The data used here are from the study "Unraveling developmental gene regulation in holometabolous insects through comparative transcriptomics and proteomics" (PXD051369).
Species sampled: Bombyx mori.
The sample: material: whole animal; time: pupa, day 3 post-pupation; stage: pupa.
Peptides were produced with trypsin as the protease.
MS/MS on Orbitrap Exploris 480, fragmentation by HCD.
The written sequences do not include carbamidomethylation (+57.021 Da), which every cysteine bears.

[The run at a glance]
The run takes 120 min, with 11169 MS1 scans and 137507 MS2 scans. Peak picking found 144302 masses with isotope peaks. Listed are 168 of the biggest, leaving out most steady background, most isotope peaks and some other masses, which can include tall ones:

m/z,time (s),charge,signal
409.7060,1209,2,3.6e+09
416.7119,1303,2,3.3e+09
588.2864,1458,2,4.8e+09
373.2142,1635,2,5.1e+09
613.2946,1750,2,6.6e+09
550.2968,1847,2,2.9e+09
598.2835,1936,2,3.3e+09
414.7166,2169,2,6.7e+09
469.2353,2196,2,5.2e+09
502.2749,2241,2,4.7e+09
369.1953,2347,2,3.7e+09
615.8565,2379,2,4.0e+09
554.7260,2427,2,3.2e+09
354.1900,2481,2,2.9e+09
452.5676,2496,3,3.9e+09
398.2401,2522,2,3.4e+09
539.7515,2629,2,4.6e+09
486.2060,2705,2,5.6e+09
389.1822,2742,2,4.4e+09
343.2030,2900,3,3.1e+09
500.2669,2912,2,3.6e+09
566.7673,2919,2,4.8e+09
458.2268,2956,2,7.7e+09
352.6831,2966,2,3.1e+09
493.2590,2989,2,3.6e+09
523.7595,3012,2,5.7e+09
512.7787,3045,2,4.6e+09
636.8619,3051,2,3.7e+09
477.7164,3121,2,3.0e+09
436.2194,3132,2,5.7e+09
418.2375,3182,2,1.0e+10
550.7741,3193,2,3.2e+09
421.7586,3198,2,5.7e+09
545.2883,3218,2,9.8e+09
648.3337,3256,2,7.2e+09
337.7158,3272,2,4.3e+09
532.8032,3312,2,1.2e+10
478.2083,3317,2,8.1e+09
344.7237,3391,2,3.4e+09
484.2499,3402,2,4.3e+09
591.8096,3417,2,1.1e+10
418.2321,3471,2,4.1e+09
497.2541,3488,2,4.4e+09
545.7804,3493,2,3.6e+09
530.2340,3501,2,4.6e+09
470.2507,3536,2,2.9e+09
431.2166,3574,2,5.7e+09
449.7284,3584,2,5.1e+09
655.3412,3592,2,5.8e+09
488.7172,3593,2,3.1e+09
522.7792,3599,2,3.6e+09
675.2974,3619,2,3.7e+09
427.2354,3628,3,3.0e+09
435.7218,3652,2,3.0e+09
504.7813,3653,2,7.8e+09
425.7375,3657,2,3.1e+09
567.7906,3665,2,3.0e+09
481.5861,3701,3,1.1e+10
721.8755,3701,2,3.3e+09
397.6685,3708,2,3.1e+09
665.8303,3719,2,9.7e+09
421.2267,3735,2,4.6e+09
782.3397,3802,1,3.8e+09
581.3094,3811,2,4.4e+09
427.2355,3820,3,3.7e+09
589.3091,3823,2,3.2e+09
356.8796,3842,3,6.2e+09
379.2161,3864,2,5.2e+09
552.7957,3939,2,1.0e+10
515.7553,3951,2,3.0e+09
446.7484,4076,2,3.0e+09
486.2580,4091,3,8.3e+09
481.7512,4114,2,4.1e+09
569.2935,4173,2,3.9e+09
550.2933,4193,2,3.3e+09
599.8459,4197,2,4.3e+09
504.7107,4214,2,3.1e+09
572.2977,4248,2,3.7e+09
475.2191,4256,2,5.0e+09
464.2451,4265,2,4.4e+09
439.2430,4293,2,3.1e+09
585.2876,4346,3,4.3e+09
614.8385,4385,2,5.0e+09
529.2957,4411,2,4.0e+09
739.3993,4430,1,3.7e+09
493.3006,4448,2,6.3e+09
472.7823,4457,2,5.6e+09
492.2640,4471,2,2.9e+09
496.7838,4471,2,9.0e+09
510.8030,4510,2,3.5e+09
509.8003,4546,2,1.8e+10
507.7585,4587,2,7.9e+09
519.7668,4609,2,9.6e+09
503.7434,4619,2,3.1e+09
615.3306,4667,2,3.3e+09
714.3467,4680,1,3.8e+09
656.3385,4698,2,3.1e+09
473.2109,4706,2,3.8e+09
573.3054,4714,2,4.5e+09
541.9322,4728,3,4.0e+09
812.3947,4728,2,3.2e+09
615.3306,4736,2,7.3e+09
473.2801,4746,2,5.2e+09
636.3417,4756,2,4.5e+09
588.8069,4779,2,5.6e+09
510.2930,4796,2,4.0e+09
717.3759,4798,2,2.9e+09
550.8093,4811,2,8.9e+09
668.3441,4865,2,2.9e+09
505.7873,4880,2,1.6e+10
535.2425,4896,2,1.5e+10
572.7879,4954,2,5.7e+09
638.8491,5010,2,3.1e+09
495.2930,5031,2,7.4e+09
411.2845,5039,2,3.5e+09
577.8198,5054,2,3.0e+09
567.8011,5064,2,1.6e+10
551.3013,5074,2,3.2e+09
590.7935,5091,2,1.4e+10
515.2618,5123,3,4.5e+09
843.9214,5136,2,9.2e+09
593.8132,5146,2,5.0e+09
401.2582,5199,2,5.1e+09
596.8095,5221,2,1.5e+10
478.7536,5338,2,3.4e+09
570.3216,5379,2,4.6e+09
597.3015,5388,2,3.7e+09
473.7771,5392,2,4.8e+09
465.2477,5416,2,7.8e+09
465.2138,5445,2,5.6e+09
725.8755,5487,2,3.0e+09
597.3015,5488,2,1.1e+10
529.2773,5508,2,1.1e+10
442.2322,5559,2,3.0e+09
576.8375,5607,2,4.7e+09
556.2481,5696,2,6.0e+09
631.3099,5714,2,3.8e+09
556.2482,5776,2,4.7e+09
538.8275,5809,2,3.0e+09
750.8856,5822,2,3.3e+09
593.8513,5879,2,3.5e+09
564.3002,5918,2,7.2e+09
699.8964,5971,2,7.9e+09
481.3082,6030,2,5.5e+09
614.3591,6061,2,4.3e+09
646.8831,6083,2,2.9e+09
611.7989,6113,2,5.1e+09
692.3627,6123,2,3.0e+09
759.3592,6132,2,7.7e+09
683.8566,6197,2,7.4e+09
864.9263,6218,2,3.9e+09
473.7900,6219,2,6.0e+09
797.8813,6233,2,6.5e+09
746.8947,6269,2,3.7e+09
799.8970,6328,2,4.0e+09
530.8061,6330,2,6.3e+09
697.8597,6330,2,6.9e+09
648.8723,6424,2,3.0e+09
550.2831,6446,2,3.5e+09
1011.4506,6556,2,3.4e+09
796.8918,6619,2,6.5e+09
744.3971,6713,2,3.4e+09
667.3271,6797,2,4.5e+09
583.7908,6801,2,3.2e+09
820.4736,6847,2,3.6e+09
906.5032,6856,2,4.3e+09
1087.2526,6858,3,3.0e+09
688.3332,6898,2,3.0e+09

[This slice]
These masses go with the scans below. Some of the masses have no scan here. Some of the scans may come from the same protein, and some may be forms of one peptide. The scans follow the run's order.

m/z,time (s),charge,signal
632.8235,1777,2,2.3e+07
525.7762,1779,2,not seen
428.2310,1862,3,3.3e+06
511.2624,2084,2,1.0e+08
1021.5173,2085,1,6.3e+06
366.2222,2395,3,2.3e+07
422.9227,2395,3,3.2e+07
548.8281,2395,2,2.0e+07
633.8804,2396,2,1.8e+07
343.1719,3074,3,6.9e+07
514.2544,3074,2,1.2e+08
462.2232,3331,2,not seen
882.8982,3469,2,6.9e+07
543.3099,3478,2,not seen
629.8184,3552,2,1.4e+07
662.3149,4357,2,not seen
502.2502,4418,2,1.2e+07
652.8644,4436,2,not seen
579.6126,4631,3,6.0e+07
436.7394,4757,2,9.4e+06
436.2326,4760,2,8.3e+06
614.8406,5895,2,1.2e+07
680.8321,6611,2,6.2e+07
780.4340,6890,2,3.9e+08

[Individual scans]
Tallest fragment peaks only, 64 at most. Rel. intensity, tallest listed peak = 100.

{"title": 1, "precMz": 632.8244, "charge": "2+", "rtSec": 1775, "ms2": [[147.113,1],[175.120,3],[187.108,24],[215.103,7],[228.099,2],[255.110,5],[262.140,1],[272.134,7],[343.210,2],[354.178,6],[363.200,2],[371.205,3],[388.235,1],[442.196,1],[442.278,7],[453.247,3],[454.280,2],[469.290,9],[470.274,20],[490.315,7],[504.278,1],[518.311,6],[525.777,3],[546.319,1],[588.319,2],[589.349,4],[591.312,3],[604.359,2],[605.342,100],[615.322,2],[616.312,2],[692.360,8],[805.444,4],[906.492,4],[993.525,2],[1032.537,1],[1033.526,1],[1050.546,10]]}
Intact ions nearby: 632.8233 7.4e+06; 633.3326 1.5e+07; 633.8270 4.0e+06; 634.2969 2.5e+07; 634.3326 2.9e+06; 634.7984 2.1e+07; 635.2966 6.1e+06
Peak assignments:
147.113  y1 +K
262.140  y2 +D
504.278  y4 +NK
591.312  y5 +S
692.360  y6 +T
805.444  y7 +I
906.492  y8 +T
993.525  y9 +S
1050.546  y10 +G
525.777  y10 2+
215.103  b2 +DV
1032.537  y10-H2O
1033.526  y10-NH3
442.196  b5-H2O
187.108  a2
Peptide matches:
#1 DVGSTITSNKDK 99%
Protein: Heat shock protein hsp20.1 (Hsp20.1, Q5R1P6)

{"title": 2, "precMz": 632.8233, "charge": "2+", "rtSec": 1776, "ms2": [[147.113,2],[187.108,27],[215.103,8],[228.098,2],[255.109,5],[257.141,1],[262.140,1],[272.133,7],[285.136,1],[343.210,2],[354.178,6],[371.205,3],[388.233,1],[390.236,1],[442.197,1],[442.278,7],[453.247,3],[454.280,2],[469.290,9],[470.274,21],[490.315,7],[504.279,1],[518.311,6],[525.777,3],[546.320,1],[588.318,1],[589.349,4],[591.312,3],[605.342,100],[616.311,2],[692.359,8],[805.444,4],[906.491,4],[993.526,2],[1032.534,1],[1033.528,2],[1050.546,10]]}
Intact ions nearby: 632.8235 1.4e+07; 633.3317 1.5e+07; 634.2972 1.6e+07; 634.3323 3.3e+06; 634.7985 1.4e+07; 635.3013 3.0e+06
Same precursor as scan 1 and at about the same time. Shared peaks include scan 1's y4, y5, y6, y7, y8, y9, y10 and y10 2+.
Peak assignments:
147.113  y1 +K
262.140  y2 +D
390.236  y3 +K
504.279  y4 +N
591.312  y5 +S
692.359  y6 +T
805.444  y7 +I
906.491  y8 +T
993.526  y9 +S
1050.546  y10 +G
525.777  y10 2+
215.103  b2 +DV
1032.534  y10-H2O
1033.528  y10-NH3
442.197  b5-H2O
187.108  a2
Peptide matches:
#1 DVGSTITSNKDK 99%
Protein: Heat shock protein hsp20.1 (Hsp20.1, Q5R1P6)

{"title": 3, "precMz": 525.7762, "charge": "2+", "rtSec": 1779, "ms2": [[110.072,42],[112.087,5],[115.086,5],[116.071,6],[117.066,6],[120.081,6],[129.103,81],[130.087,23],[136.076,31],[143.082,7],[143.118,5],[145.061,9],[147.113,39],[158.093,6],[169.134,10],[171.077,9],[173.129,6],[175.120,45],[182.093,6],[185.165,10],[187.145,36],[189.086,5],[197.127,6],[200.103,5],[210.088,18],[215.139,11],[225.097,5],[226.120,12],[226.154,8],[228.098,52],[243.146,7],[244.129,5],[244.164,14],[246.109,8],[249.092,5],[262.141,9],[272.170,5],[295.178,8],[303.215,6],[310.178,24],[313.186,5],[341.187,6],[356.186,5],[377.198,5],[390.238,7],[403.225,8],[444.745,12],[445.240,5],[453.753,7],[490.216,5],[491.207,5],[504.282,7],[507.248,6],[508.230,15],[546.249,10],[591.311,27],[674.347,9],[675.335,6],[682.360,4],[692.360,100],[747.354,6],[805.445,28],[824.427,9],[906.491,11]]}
Relative to scan 2, the neutral mass is about 214.09 Da lighter. The peaks in common include scan 2's y1, y2, y3, y4, y5, y6, y7 and y8.
Peak assignments:
147.113  y1 +K
262.141  y2 +D
390.238  y3 +K
504.282  y4 +N
591.311  y5 +S
692.360  y6 +T
805.445  y7 +I
403.225  y7 2+
906.491  y8 +T
453.753  y8 2+
145.061  b2 +GS
246.109  b3 +T
129.103  y1-H2O
130.087  y1-NH3
244.129  y2-H2O
674.347  y6-H2O
675.335  y6-NH3
444.745  y8-H2O 2+
445.240  y8-NH3 2+
228.098  b3-H2O
341.187  b4-H2O
117.066  a2
171.077  int(ST-H2O)
187.145  int(TI-CO)
189.086  int(ST)
197.127  int(TI-H2O)
215.139  int(TI)
243.146  int(NK)
Peptide matches:
#1 GSTITSNKDK 99%
Protein: Heat shock protein hsp20.1 (Hsp20.1, Q5R1P6)

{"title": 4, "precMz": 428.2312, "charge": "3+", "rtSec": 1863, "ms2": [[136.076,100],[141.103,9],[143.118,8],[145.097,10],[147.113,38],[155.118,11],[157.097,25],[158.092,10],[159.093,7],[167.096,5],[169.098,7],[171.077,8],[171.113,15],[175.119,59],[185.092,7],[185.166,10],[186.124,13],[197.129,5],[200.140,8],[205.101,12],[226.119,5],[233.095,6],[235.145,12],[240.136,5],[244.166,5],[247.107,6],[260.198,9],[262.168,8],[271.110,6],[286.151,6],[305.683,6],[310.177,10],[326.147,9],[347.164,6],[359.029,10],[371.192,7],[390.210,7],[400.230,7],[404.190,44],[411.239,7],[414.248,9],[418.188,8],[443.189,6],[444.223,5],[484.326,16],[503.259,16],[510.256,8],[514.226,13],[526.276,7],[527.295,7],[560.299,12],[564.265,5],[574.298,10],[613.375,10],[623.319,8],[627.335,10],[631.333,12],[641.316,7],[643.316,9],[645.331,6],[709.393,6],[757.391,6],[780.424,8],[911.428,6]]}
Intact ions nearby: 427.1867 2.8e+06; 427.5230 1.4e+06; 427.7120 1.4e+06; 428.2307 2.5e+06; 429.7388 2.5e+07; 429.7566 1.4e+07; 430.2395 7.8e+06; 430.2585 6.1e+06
Peak assignments:
175.119  y1 +R
347.164  y3 +GD
404.190  y4 +G
503.259  y5 +V
574.298  y6 +A
645.331  y7 +A
185.092  b2 +SP
709.393  b7
780.424  b8 +A
158.092  y1-NH3
157.097  a2
Peptide matches:
#1 SPEKPVAAVGGDR 99%
Protein: SH3 domain-containing protein (A0A8R2AKL6)

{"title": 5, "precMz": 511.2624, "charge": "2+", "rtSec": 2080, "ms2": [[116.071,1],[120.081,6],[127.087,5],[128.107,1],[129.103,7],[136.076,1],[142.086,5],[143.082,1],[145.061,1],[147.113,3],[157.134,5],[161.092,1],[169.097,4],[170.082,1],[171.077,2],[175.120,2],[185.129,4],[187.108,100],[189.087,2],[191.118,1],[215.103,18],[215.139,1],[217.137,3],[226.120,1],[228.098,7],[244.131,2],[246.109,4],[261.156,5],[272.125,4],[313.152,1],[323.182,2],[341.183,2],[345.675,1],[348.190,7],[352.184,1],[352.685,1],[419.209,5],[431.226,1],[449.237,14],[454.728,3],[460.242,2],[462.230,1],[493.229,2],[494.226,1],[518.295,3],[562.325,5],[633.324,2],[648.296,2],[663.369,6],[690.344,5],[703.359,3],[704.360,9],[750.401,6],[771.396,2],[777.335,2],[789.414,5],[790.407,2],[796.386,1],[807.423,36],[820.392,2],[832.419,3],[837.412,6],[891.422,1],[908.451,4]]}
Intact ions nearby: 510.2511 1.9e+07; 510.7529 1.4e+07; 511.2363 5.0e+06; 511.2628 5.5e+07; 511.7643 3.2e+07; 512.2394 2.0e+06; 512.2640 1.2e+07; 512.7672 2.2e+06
Against scan 2, this peptide measures about 243.12 Da lighter. The peaks in common include scan 2's b2 and y1. Moved by the same mass: that scan's y4 to 261.156 (y2 here), y5 to 348.190 (y3 here), y6 to 449.237 (y4 here), y7 to 562.325 (y5 here), y8 to 663.369 (y6 here).
Peak assignments:
147.113  y1 +K
261.156  y2 +N
348.190  y3 +S
449.237  y4 +T
562.325  y5 +I
663.369  y6 +T
750.401  y7 +S
807.423  y8 +G
215.103  b2 +DV
272.125  b3 +G
129.103  y1-H2O
431.226  y4-H2O
323.182  y6-H2O 2+
789.414  y8-H2O
187.108  a2
244.131  a3
145.061  int(GS)
161.092  int(ST-CO)
171.077  int(ST-H2O)
189.087  int(ST)
215.139  int(TI)
228.098  int(GST-H2O)
246.109  int(GST)
Peptide matches:
#1 DVGSTITSNK 99%
Protein: Heat shock protein hsp20.1 (Hsp20.1, Q5R1P6)

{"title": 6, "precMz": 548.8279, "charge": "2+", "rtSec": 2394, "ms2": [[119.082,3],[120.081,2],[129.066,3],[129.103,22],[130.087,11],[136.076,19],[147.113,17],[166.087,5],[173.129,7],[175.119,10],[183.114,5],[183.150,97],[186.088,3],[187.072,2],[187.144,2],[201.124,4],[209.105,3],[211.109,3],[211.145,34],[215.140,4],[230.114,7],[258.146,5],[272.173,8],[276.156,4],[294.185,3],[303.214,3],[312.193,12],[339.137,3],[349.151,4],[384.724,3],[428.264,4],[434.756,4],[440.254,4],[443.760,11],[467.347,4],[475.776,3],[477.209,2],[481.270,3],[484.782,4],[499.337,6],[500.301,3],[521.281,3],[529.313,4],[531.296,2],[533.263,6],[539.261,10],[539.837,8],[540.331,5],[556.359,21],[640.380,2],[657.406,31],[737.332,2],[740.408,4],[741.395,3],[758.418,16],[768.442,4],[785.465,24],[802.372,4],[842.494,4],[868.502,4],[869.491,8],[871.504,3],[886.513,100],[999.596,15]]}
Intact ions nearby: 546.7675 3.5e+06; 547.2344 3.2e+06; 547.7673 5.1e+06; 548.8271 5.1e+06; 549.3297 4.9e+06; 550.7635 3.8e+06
Peak assignments:
147.113  y1 +K
303.214  y2 +R
499.337  y4 +PV
556.359  y5 +G
657.406  y6 +T
785.465  y7 +Q
886.513  y8 +T
443.760  y8 2+
999.596  y9 +I
500.301  y9 2+
211.145  b2 +PI
312.193  b3 +T
440.254  b4 +Q
475.776  b9 2+
129.103  y1-H2O
130.087  y1-NH3
640.380  y6-NH3
768.442  y7-NH3
384.724  y7-NH3 2+
868.502  y8-H2O
869.491  y8-NH3
434.756  y8-H2O 2+
294.185  b3-H2O
183.150  a2
187.144  int(IT-CO)
215.140  int(IT)
230.114  int(TQ)
Peptide matches:
#1 PITQTGPVRK 99%
Protein: Heat shock protein hsp20.1 (Hsp20.1, Q5R1P6)

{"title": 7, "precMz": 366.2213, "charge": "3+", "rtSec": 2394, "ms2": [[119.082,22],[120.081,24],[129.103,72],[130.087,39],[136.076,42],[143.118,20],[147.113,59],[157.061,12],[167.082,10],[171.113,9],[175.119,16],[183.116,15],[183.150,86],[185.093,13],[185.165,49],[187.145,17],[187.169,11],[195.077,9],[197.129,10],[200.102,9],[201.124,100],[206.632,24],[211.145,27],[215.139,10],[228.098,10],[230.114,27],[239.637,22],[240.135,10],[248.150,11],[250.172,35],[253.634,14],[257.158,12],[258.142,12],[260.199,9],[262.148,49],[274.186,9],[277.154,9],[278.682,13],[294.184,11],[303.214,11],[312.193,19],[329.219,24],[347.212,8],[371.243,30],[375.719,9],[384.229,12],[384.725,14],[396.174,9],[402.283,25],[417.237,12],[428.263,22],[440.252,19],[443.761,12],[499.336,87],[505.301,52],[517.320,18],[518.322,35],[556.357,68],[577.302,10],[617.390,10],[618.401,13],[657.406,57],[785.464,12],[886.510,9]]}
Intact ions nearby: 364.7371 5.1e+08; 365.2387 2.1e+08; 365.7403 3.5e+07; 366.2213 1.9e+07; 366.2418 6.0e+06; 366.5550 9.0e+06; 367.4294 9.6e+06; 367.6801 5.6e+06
The same neutral mass as scan 6, in a different charge state and at about the same time. Recurring here: scan 6's y1, y2, y4, y5, y6, y7, y8 and y8 2+.
Peak assignments:
147.113  y1 +K
303.214  y2 +R
402.283  y3 +V
499.336  y4 +P
250.172  y4 2+
556.357  y5 +G
278.682  y5 2+
657.406  y6 +T
785.464  y7 +Q
886.510  y8 +T
443.761  y8 2+
211.145  b2 +PI
312.193  b3 +T
440.252  b4 +Q
129.103  y1-H2O
130.087  y1-NH3
384.229  y7-H2O 2+
384.725  y7-NH3 2+
294.184  b3-H2O
183.150  a2
Peptide matches:
#1 PITQTGPVRK 99%
Protein: Heat shock protein hsp20.1 (Hsp20.1, Q5R1P6)

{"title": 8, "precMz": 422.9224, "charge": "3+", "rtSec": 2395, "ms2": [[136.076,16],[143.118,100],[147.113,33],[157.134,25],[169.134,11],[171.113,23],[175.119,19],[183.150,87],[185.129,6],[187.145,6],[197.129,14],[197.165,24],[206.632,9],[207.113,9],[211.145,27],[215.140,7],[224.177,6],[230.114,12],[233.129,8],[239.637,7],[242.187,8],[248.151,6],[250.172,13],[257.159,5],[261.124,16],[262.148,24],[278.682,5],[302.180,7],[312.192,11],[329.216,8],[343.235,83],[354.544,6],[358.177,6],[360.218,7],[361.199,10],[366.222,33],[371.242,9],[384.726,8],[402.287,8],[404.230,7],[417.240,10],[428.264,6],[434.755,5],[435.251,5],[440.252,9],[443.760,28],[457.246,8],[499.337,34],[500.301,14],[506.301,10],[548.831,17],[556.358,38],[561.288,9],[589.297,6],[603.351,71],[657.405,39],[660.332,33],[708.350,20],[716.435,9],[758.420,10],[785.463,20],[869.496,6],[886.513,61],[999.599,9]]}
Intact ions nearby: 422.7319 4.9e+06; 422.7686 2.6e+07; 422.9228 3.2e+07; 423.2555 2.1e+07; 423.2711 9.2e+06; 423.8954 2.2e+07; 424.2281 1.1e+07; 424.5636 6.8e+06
Compared with scan 7, the neutral mass is about 170.10 Da heavier. The two peak together, so the shorter may have broken off the longer in the ion source. Shared peaks include that scan's y4, y4 2+, y5, y5 2+, y6, y7, y8 and y8 2+.
Peak assignments:
147.113  y1 +K
402.287  y3 +VR
499.337  y4 +P
250.172  y4 2+
556.358  y5 +G
278.682  y5 2+
657.405  y6 +T
785.463  y7 +Q
886.513  y8 +T
443.760  y8 2+
999.599  y9 +I
500.301  y9 2+
548.831  y10 2+ +P
366.222  y10 3+
171.113  b2 +AV
384.726  y7-NH3 2+
434.755  y8-H2O 2+
435.251  y8-NH3 2+
143.118  a2
312.192  int(PIT)
440.252  int(PITQ)
Peptide matches:
#1 AVPITQTGPVRK 99%
Protein: Heat shock protein hsp20.1 (Hsp20.1, Q5R1P6)

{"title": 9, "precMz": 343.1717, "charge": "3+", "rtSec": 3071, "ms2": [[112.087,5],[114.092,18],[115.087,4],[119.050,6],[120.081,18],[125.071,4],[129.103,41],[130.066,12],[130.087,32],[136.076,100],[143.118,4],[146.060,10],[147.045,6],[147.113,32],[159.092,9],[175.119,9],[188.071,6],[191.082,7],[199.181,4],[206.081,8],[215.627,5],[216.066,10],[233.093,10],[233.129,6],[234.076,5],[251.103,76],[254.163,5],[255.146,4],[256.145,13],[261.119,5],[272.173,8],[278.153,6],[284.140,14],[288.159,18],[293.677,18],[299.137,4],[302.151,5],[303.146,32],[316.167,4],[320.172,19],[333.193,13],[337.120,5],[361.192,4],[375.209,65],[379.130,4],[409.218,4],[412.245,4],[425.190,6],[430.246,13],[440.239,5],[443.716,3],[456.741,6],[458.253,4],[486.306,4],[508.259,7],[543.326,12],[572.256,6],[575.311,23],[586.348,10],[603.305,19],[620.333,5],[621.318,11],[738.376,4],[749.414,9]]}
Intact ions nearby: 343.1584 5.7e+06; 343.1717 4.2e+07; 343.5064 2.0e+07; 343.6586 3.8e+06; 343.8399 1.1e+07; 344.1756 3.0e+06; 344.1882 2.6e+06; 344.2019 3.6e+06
Peak assignments:
147.113  y1 +K
333.193  y2 +W
430.246  y3 +P
215.627  y3 2+
586.348  y4 +R
293.677  y4 2+
749.414  y5 +Y
375.209  y5 2+
456.741  y6 2+ +Y
129.103  y1-H2O
130.087  y1-NH3
316.167  y2-NH3
251.103  a2
254.163  int(RP)
256.145  int(PW-CO)
284.140  int(PW)
320.172  int(YR)
440.239  int(RPW)
603.305  int(YRPW)
112.087  imm(R-NH3)
136.076  imm(Y)
159.092  imm(W)
Peptide matches:
#1 DYYRPWK 99%
Protein: Heat shock protein hsp20.1 (Hsp20.1, Q5R1P6)

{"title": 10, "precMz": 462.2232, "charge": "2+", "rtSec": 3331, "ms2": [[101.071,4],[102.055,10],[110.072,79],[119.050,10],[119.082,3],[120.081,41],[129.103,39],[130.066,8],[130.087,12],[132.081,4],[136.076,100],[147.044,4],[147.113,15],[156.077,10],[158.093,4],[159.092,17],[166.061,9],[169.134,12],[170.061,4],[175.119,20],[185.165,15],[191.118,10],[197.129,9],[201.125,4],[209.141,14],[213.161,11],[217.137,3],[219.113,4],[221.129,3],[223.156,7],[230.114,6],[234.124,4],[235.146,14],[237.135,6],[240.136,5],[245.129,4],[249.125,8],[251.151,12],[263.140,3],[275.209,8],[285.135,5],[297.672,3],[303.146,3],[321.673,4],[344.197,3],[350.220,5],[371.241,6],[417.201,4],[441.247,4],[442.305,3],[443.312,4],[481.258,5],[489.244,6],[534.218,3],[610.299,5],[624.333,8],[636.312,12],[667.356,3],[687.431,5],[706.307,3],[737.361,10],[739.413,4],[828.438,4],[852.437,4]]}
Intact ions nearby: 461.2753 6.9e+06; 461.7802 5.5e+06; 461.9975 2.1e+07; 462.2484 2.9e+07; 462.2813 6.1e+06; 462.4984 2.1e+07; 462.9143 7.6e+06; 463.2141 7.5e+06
Peak assignments:
175.119  y1 +R
489.244  y4 +QAD
245.129  y4 2+
636.312  y5 +F
737.361  y6 +T
158.093  y1-NH3
101.071  imm(Q)
120.081  imm(F)
159.092  imm(W)
Peptide matches:
#1 WTFQADR 95%
Protein: Oligopeptide transporter 1 (A0A8R1WPV0)

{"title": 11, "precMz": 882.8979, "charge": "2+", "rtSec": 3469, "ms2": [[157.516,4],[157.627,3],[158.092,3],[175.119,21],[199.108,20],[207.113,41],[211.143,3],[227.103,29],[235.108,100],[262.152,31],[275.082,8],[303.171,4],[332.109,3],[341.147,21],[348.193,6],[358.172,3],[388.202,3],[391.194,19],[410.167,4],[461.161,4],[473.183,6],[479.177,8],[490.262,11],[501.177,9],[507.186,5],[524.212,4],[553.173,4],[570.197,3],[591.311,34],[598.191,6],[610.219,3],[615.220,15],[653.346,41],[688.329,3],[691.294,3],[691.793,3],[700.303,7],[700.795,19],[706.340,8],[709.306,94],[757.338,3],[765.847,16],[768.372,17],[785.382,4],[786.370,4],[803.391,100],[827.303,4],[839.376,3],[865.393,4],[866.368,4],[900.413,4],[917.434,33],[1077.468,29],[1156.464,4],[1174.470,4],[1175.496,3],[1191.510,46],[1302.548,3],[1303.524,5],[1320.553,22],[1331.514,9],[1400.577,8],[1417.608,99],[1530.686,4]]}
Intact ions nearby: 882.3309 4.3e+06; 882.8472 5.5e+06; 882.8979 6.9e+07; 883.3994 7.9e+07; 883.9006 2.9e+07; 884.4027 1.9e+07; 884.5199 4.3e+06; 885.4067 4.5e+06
Peak assignments:
175.119  y1 +R
262.152  y2 +S
391.194  y3 +E
490.262  y4 +V
591.311  y5 +T
706.340  y6 +D
803.391  y7 +P
917.434  y8 +N
1077.468  y9 +C
1191.510  y10 +N
1320.553  y11 +E
1417.608  y12 +P
709.306  y12 2+
1530.686  y13 +L
765.847  y13 2+
235.108  b2 +YA
348.193  b3 +L
688.329  b6 +PEN
158.092  y1-NH3
785.382  y7-H2O
786.370  y7-NH3
900.413  y8-NH3
1302.548  y11-H2O
1303.524  y11-NH3
1400.577  y12-NH3
700.303  y12-H2O 2+
700.795  y12-NH3 2+
757.338  y13-NH3 2+
1156.464  b10-H2O
207.113  a2
199.108  int(PE-CO)
211.143  int(LP)
227.103  int(PE)
275.082  int(NC)
341.147  int(PEN)
501.177  int(PENC)
615.220  int(PENCN)
Peptide matches:
#1 YALPENCNPDTVESR 99%
Protein: Heat shock protein hsp20.1 (Hsp20.1, Q5R1P6)

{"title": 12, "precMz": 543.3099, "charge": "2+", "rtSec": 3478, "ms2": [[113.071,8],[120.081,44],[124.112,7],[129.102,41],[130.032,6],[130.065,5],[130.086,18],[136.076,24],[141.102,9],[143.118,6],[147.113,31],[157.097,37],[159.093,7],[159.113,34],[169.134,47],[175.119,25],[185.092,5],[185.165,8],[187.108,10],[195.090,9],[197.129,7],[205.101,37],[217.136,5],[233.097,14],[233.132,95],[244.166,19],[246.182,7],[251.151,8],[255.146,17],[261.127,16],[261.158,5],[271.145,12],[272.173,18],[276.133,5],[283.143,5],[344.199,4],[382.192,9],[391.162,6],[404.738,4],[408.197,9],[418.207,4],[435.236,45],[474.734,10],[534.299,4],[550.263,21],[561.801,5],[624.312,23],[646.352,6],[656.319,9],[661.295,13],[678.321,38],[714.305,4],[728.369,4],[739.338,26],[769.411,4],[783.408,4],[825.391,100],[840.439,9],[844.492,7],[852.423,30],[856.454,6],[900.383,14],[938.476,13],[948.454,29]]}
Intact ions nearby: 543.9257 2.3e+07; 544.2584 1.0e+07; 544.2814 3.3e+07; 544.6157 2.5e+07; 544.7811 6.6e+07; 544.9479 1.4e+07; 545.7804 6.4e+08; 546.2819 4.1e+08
Peak assignments:
147.113  y1 +K
246.182  y2 +V
195.090  b2 +HG
656.319  b6
769.411  b7 +L
840.439  b8 +A
129.102  y1-H2O
130.086  y1-NH3
534.299  parent-H2O 2+
120.081  imm(F)
Peptide matches:
#1 HGFINSLAVK 90%
Protein: Large ribosomal subunit protein uL29m (A0A8R2AQS3)
Looks chimeric with: M(+15.99)IFQDYPR (2+, m/z 543.26): y1 175.119, b2 261.127, y2 272.173, b3 408.197, y3 435.236, y4 550.263, y5 678.321, y6 825.391, y7 938.476

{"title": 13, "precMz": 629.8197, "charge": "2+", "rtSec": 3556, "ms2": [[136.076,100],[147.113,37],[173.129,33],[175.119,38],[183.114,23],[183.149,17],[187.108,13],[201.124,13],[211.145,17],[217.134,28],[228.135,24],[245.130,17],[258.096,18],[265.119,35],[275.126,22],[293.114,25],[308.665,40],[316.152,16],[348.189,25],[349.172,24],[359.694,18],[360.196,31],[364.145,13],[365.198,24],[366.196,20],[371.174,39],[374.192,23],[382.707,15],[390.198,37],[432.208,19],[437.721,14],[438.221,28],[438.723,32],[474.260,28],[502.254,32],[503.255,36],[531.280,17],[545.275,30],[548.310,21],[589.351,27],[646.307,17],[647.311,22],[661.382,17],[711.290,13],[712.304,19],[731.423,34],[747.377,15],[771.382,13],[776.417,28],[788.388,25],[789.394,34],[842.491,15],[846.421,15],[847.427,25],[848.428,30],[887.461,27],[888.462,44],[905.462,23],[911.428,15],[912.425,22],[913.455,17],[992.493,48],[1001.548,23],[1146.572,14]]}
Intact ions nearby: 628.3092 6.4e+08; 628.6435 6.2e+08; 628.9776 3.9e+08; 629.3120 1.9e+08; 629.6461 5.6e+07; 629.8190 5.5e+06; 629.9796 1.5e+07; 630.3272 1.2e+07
Peak assignments: no ion series assigned
Peptide matches: unknown

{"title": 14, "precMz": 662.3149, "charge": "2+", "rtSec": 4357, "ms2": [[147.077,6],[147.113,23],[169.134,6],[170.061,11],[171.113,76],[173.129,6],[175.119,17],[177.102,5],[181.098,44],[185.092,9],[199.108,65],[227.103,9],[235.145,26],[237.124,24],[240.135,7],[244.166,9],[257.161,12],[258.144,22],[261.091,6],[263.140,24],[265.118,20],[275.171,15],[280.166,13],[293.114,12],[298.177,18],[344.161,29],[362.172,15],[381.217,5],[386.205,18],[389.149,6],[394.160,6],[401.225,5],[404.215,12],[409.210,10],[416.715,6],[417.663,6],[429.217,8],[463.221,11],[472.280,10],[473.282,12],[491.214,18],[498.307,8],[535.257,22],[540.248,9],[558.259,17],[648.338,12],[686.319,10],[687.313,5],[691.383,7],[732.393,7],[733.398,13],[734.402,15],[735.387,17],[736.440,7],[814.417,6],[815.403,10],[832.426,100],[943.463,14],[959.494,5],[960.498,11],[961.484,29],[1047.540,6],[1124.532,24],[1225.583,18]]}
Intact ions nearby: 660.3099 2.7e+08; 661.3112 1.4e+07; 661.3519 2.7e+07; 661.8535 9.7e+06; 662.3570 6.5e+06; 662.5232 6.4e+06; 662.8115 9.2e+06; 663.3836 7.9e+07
Peak assignments:
147.113  y1 +K
691.383  y6
1047.540  y9 +QDI
Peptide matches:
#1 M(+15.99)EQDIGSWTLK 25%
Protein: Oligopeptide transporter 1 (A0A8R1WPV0), if the peptide is right

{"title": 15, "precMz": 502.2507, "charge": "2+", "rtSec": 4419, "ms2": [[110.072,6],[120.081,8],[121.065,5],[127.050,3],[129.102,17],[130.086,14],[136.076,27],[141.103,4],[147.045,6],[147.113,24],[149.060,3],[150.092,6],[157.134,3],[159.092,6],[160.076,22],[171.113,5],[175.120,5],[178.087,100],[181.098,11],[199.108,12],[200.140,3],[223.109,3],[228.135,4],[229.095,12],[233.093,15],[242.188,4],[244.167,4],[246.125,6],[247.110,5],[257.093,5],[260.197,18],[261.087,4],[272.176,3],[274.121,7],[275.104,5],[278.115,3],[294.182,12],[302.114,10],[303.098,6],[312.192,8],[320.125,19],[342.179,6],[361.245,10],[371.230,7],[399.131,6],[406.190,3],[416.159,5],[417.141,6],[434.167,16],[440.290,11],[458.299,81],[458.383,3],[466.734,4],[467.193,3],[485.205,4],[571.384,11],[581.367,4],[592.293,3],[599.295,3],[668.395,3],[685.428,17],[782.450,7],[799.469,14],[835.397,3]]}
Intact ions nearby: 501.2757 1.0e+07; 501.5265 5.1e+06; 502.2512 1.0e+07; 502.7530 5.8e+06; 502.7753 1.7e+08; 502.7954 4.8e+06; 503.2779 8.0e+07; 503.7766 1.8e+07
Peak assignments:
147.113  y1 +K
260.197  y2 +L
835.397  y6
466.734  y7 2+ +P
129.102  y1-H2O
130.086  y1-NH3
242.188  y2-H2O
371.230  y3-H2O
141.103  a2
159.092  imm(W)
Peptide matches:
#1 APWMEELK 90%
Protein: SH3 domain-containing protein (A0A8R2AKL6)

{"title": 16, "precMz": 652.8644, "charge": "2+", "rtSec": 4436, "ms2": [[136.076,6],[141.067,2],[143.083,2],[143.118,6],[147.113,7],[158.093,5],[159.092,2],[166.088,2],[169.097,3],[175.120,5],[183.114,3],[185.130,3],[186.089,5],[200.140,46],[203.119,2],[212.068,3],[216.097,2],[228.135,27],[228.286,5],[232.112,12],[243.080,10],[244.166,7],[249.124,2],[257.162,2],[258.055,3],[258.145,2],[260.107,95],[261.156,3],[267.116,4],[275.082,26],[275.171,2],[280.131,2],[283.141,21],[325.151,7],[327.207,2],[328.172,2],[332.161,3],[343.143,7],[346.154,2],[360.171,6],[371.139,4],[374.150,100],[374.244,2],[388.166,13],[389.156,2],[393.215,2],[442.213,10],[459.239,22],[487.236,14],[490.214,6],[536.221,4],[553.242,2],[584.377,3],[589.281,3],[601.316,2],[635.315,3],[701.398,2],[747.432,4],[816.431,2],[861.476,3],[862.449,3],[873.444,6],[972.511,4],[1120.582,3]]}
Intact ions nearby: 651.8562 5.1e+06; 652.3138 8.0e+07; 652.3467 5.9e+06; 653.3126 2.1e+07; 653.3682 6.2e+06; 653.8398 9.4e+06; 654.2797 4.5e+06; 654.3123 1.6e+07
Peak assignments:
147.113  y1 +K
261.156  y2 +N
374.244  y3 +L
584.377  y5 +PI
747.432  y6 +Y
143.083  b2 +AA
136.076  imm(Y)
Peptide matches:
#1 AATNSIYPILNK 45%
Protein: SH3 domain-containing protein (A0A8R2AKL6), if the peptide is right

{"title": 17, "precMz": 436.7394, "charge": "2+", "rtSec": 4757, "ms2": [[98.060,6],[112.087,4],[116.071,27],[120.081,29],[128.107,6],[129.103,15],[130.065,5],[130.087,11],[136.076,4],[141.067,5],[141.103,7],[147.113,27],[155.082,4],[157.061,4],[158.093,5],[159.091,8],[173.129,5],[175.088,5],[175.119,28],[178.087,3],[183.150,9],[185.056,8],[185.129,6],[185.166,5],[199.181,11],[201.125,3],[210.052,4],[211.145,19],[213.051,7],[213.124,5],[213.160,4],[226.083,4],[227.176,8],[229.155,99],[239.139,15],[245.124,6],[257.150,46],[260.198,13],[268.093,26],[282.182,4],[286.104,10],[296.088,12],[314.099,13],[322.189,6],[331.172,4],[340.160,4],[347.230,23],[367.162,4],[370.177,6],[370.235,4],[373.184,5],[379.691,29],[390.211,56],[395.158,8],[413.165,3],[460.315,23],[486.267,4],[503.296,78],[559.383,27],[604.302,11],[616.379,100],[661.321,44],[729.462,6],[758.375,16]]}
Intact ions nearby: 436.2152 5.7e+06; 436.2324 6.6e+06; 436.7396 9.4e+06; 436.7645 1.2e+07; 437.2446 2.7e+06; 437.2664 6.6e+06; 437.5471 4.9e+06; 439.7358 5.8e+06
Peak assignments:
175.119  y1 +R
604.302  y4 +GWW
661.321  y5 +G
758.375  y6 +P
379.691  y6 2+
211.145  b2 +LP
158.093  y1-NH3
183.150  a2
112.087  imm(R-NH3)
159.091  imm(W)
Peptide matches:
#1 LPGGWWR isolated at M+1 75%
Protein: SH3 domain-containing protein (A0A8R2AKL6), if the peptide is right

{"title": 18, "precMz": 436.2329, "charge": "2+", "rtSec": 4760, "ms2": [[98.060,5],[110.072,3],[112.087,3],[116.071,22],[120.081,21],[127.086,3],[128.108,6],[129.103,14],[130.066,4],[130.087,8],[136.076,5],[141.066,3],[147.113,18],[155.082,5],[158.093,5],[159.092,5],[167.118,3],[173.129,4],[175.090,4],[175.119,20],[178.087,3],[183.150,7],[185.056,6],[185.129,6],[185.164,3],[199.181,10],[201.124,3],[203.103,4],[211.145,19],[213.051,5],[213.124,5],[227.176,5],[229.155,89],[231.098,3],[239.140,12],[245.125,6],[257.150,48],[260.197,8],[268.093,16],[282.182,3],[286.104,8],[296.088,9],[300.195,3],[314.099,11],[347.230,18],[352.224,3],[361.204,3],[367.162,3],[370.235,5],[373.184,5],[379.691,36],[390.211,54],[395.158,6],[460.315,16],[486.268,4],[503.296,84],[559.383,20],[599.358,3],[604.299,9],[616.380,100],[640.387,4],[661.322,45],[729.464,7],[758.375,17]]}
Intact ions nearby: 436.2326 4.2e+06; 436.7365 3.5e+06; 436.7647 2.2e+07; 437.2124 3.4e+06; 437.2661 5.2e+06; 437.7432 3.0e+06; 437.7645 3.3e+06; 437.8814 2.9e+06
Peak assignments:
175.119  y1 +R
604.299  y4 +GWW
661.322  y5 +G
758.375  y6 +P
379.691  y6 2+
211.145  b2 +LP
158.093  y1-NH3
183.150  a2
112.087  imm(R-NH3)
159.092  imm(W)
Peptide matches:
#1 LPGGWWR 98%
Protein: SH3 domain-containing protein (A0A8R2AKL6)

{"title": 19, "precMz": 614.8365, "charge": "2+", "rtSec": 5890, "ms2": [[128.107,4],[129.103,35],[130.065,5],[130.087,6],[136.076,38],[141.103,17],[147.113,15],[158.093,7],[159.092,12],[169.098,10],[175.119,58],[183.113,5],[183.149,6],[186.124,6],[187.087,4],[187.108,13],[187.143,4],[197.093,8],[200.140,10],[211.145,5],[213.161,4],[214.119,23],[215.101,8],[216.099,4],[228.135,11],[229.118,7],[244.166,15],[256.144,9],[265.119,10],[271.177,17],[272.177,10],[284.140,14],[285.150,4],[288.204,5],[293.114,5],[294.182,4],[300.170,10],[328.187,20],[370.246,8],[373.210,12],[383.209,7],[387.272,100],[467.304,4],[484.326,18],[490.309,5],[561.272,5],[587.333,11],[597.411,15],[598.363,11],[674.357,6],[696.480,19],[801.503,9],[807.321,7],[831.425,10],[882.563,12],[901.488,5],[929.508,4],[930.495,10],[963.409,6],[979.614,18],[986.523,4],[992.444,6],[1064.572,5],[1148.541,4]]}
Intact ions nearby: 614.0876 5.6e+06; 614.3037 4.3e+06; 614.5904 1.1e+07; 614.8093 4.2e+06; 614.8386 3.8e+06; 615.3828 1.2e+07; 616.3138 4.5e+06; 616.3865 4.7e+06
Peak assignments:
147.113  y1 +K
373.210  y3 +PE
561.272  y5 +GM
674.357  y6 +I
901.488  y8 +NL
215.101  b2 +DV
328.187  b3 +I
129.103  y1-H2O
130.087  y1-NH3
197.093  b2-H2O
187.108  a2
Peptide matches:
#1 DVINLIGMPEK 90%
Protein: Large ribosomal subunit protein uL29m (A0A8R2AQS3)

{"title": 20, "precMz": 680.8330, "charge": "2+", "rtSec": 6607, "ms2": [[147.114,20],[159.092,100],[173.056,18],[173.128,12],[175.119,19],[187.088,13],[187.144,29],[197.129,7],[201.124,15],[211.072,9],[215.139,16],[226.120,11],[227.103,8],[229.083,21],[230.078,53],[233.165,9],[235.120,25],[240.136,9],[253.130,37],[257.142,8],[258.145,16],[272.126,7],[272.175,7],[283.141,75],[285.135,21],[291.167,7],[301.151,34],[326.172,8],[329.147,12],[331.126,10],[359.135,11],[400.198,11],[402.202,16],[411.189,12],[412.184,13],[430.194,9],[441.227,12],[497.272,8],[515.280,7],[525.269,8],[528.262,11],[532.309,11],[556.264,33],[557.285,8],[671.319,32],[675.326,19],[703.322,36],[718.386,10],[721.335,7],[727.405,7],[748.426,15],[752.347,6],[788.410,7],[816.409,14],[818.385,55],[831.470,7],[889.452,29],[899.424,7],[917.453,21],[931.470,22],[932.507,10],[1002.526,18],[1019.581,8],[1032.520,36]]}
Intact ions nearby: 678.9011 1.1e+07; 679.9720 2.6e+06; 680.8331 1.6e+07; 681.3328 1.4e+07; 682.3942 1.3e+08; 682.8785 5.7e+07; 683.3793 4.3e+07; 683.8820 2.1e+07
Peak assignments:
147.114  y1 +K
889.452  y7
1002.526  y8 +L
173.056  b2 +DG
359.135  b3 +W
159.092  imm(W)
Peptide matches:
#1 DGWLDNIDWVK 90%
Protein: GYF domain-containing protein (A0A8R2G9X8)

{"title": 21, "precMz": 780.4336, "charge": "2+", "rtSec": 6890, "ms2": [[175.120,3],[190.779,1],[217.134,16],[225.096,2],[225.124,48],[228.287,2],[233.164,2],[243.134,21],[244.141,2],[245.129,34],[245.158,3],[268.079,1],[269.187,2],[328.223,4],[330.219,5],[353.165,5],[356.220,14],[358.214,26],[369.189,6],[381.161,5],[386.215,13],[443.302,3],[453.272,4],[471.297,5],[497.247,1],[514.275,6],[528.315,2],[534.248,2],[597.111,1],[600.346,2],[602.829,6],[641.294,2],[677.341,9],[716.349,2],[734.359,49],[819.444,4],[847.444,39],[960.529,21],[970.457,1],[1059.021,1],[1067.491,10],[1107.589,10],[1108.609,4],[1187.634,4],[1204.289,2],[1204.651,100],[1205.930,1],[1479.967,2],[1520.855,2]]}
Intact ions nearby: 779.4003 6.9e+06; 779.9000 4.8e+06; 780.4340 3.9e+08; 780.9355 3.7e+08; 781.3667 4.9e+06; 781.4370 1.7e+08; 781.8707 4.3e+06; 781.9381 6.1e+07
Peak assignments:
175.120  y1 +R
386.215  y3 +PN
514.275  y4 +Q
677.341  y5 +Y
734.359  y6 +G
847.444  y7 +L
960.529  y8 +I
1107.589  y9 +F
1204.651  y10 +P
602.829  y10 2+
243.134  b2 +(+42.01)-SL
356.220  b3 +L
453.272  b4 +P
600.346  b5 +F
369.189  y3-NH3
497.247  y4-NH3
1187.634  y10-NH3
225.124  b2-H2O
328.223  a3
217.134  int(PF-CO)
245.129  int(PF)
358.214  int(LPF)
471.297  int(LLPF)
Peptide matches:
#1 (+42.01)-SLLPFILGYQPNR 99%
Protein: Heat shock protein hsp20.1 (Hsp20.1, Q5R1P6)

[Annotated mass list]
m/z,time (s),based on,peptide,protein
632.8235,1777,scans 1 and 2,DVGSTITSNKDK,Hsp20.1
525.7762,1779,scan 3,GSTITSNKDK,Hsp20.1
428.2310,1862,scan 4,SPEKPVAAVGGDR,SH3 domain-containing protein (A0A8R2AKL6)
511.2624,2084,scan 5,DVGSTITSNK,Hsp20.1
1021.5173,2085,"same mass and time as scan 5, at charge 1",DVGSTITSNK,Hsp20.1
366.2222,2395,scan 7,PITQTGPVRK,Hsp20.1
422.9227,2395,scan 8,AVPITQTGPVRK,Hsp20.1
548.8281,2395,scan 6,PITQTGPVRK,Hsp20.1
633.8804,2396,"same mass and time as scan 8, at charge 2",AVPITQTGPVRK,Hsp20.1
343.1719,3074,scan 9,DYYRPWK,Hsp20.1
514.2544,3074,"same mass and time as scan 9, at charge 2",DYYRPWK,Hsp20.1
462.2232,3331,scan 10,WTFQADR,Oligopeptide transporter 1 (A0A8R1WPV0)
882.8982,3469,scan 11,YALPENCNPDTVESR,Hsp20.1
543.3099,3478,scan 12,HGFINSLAVK,Large ribosomal subunit protein uL29m (A0A8R2AQS3)
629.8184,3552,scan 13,no label,-
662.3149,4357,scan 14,M(+15.99)EQDIGSWTLK (only a guess),"Oligopeptide transporter 1 (A0A8R1WPV0), if the peptide is right"
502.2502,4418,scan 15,APWMEELK,SH3 domain-containing protein (A0A8R2AKL6)
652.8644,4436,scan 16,AATNSIYPILNK (only a guess),"SH3 domain-containing protein (A0A8R2AKL6), if the peptide is right"
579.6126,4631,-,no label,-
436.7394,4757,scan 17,LPGGWWR isolated at M+1 (uncertain),"SH3 domain-containing protein (A0A8R2AKL6), if the peptide is right"
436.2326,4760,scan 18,LPGGWWR,SH3 domain-containing protein (A0A8R2AKL6)
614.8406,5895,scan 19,DVINLIGMPEK,Large ribosomal subunit protein uL29m (A0A8R2AQS3)
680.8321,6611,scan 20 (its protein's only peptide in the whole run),DGWLDNIDWVK,GYF domain-containing protein (A0A8R2G9X8) (rests on one peptide)
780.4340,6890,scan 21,(+42.01)-SLLPFILGYQPNR,Hsp20.1

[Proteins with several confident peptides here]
- Scans 1, 2, 3, 5, 6, 7, 8, 9, 11 and 21: 8 peptides of Heat shock protein hsp20.1 (Hsp20.1, Q5R1P6). These scans cover residues 2-14, 41-47, 55-66, 114-128 and 151-162 of its 178 residues.
- Scans 4, 15 and 18: 3 peptides of SH3 domain-containing protein (A0A8R2AKL6). These scans cover residues 42-48, 460-467 and 643-655 of its 740 residues. Scans 16 and 17 may belong here too.
- Scans 12 and 19: 2 peptides of Large ribosomal subunit protein uL29m (A0A8R2AQS3). These scans cover residues 149-159 and 182-191 of its 257 residues.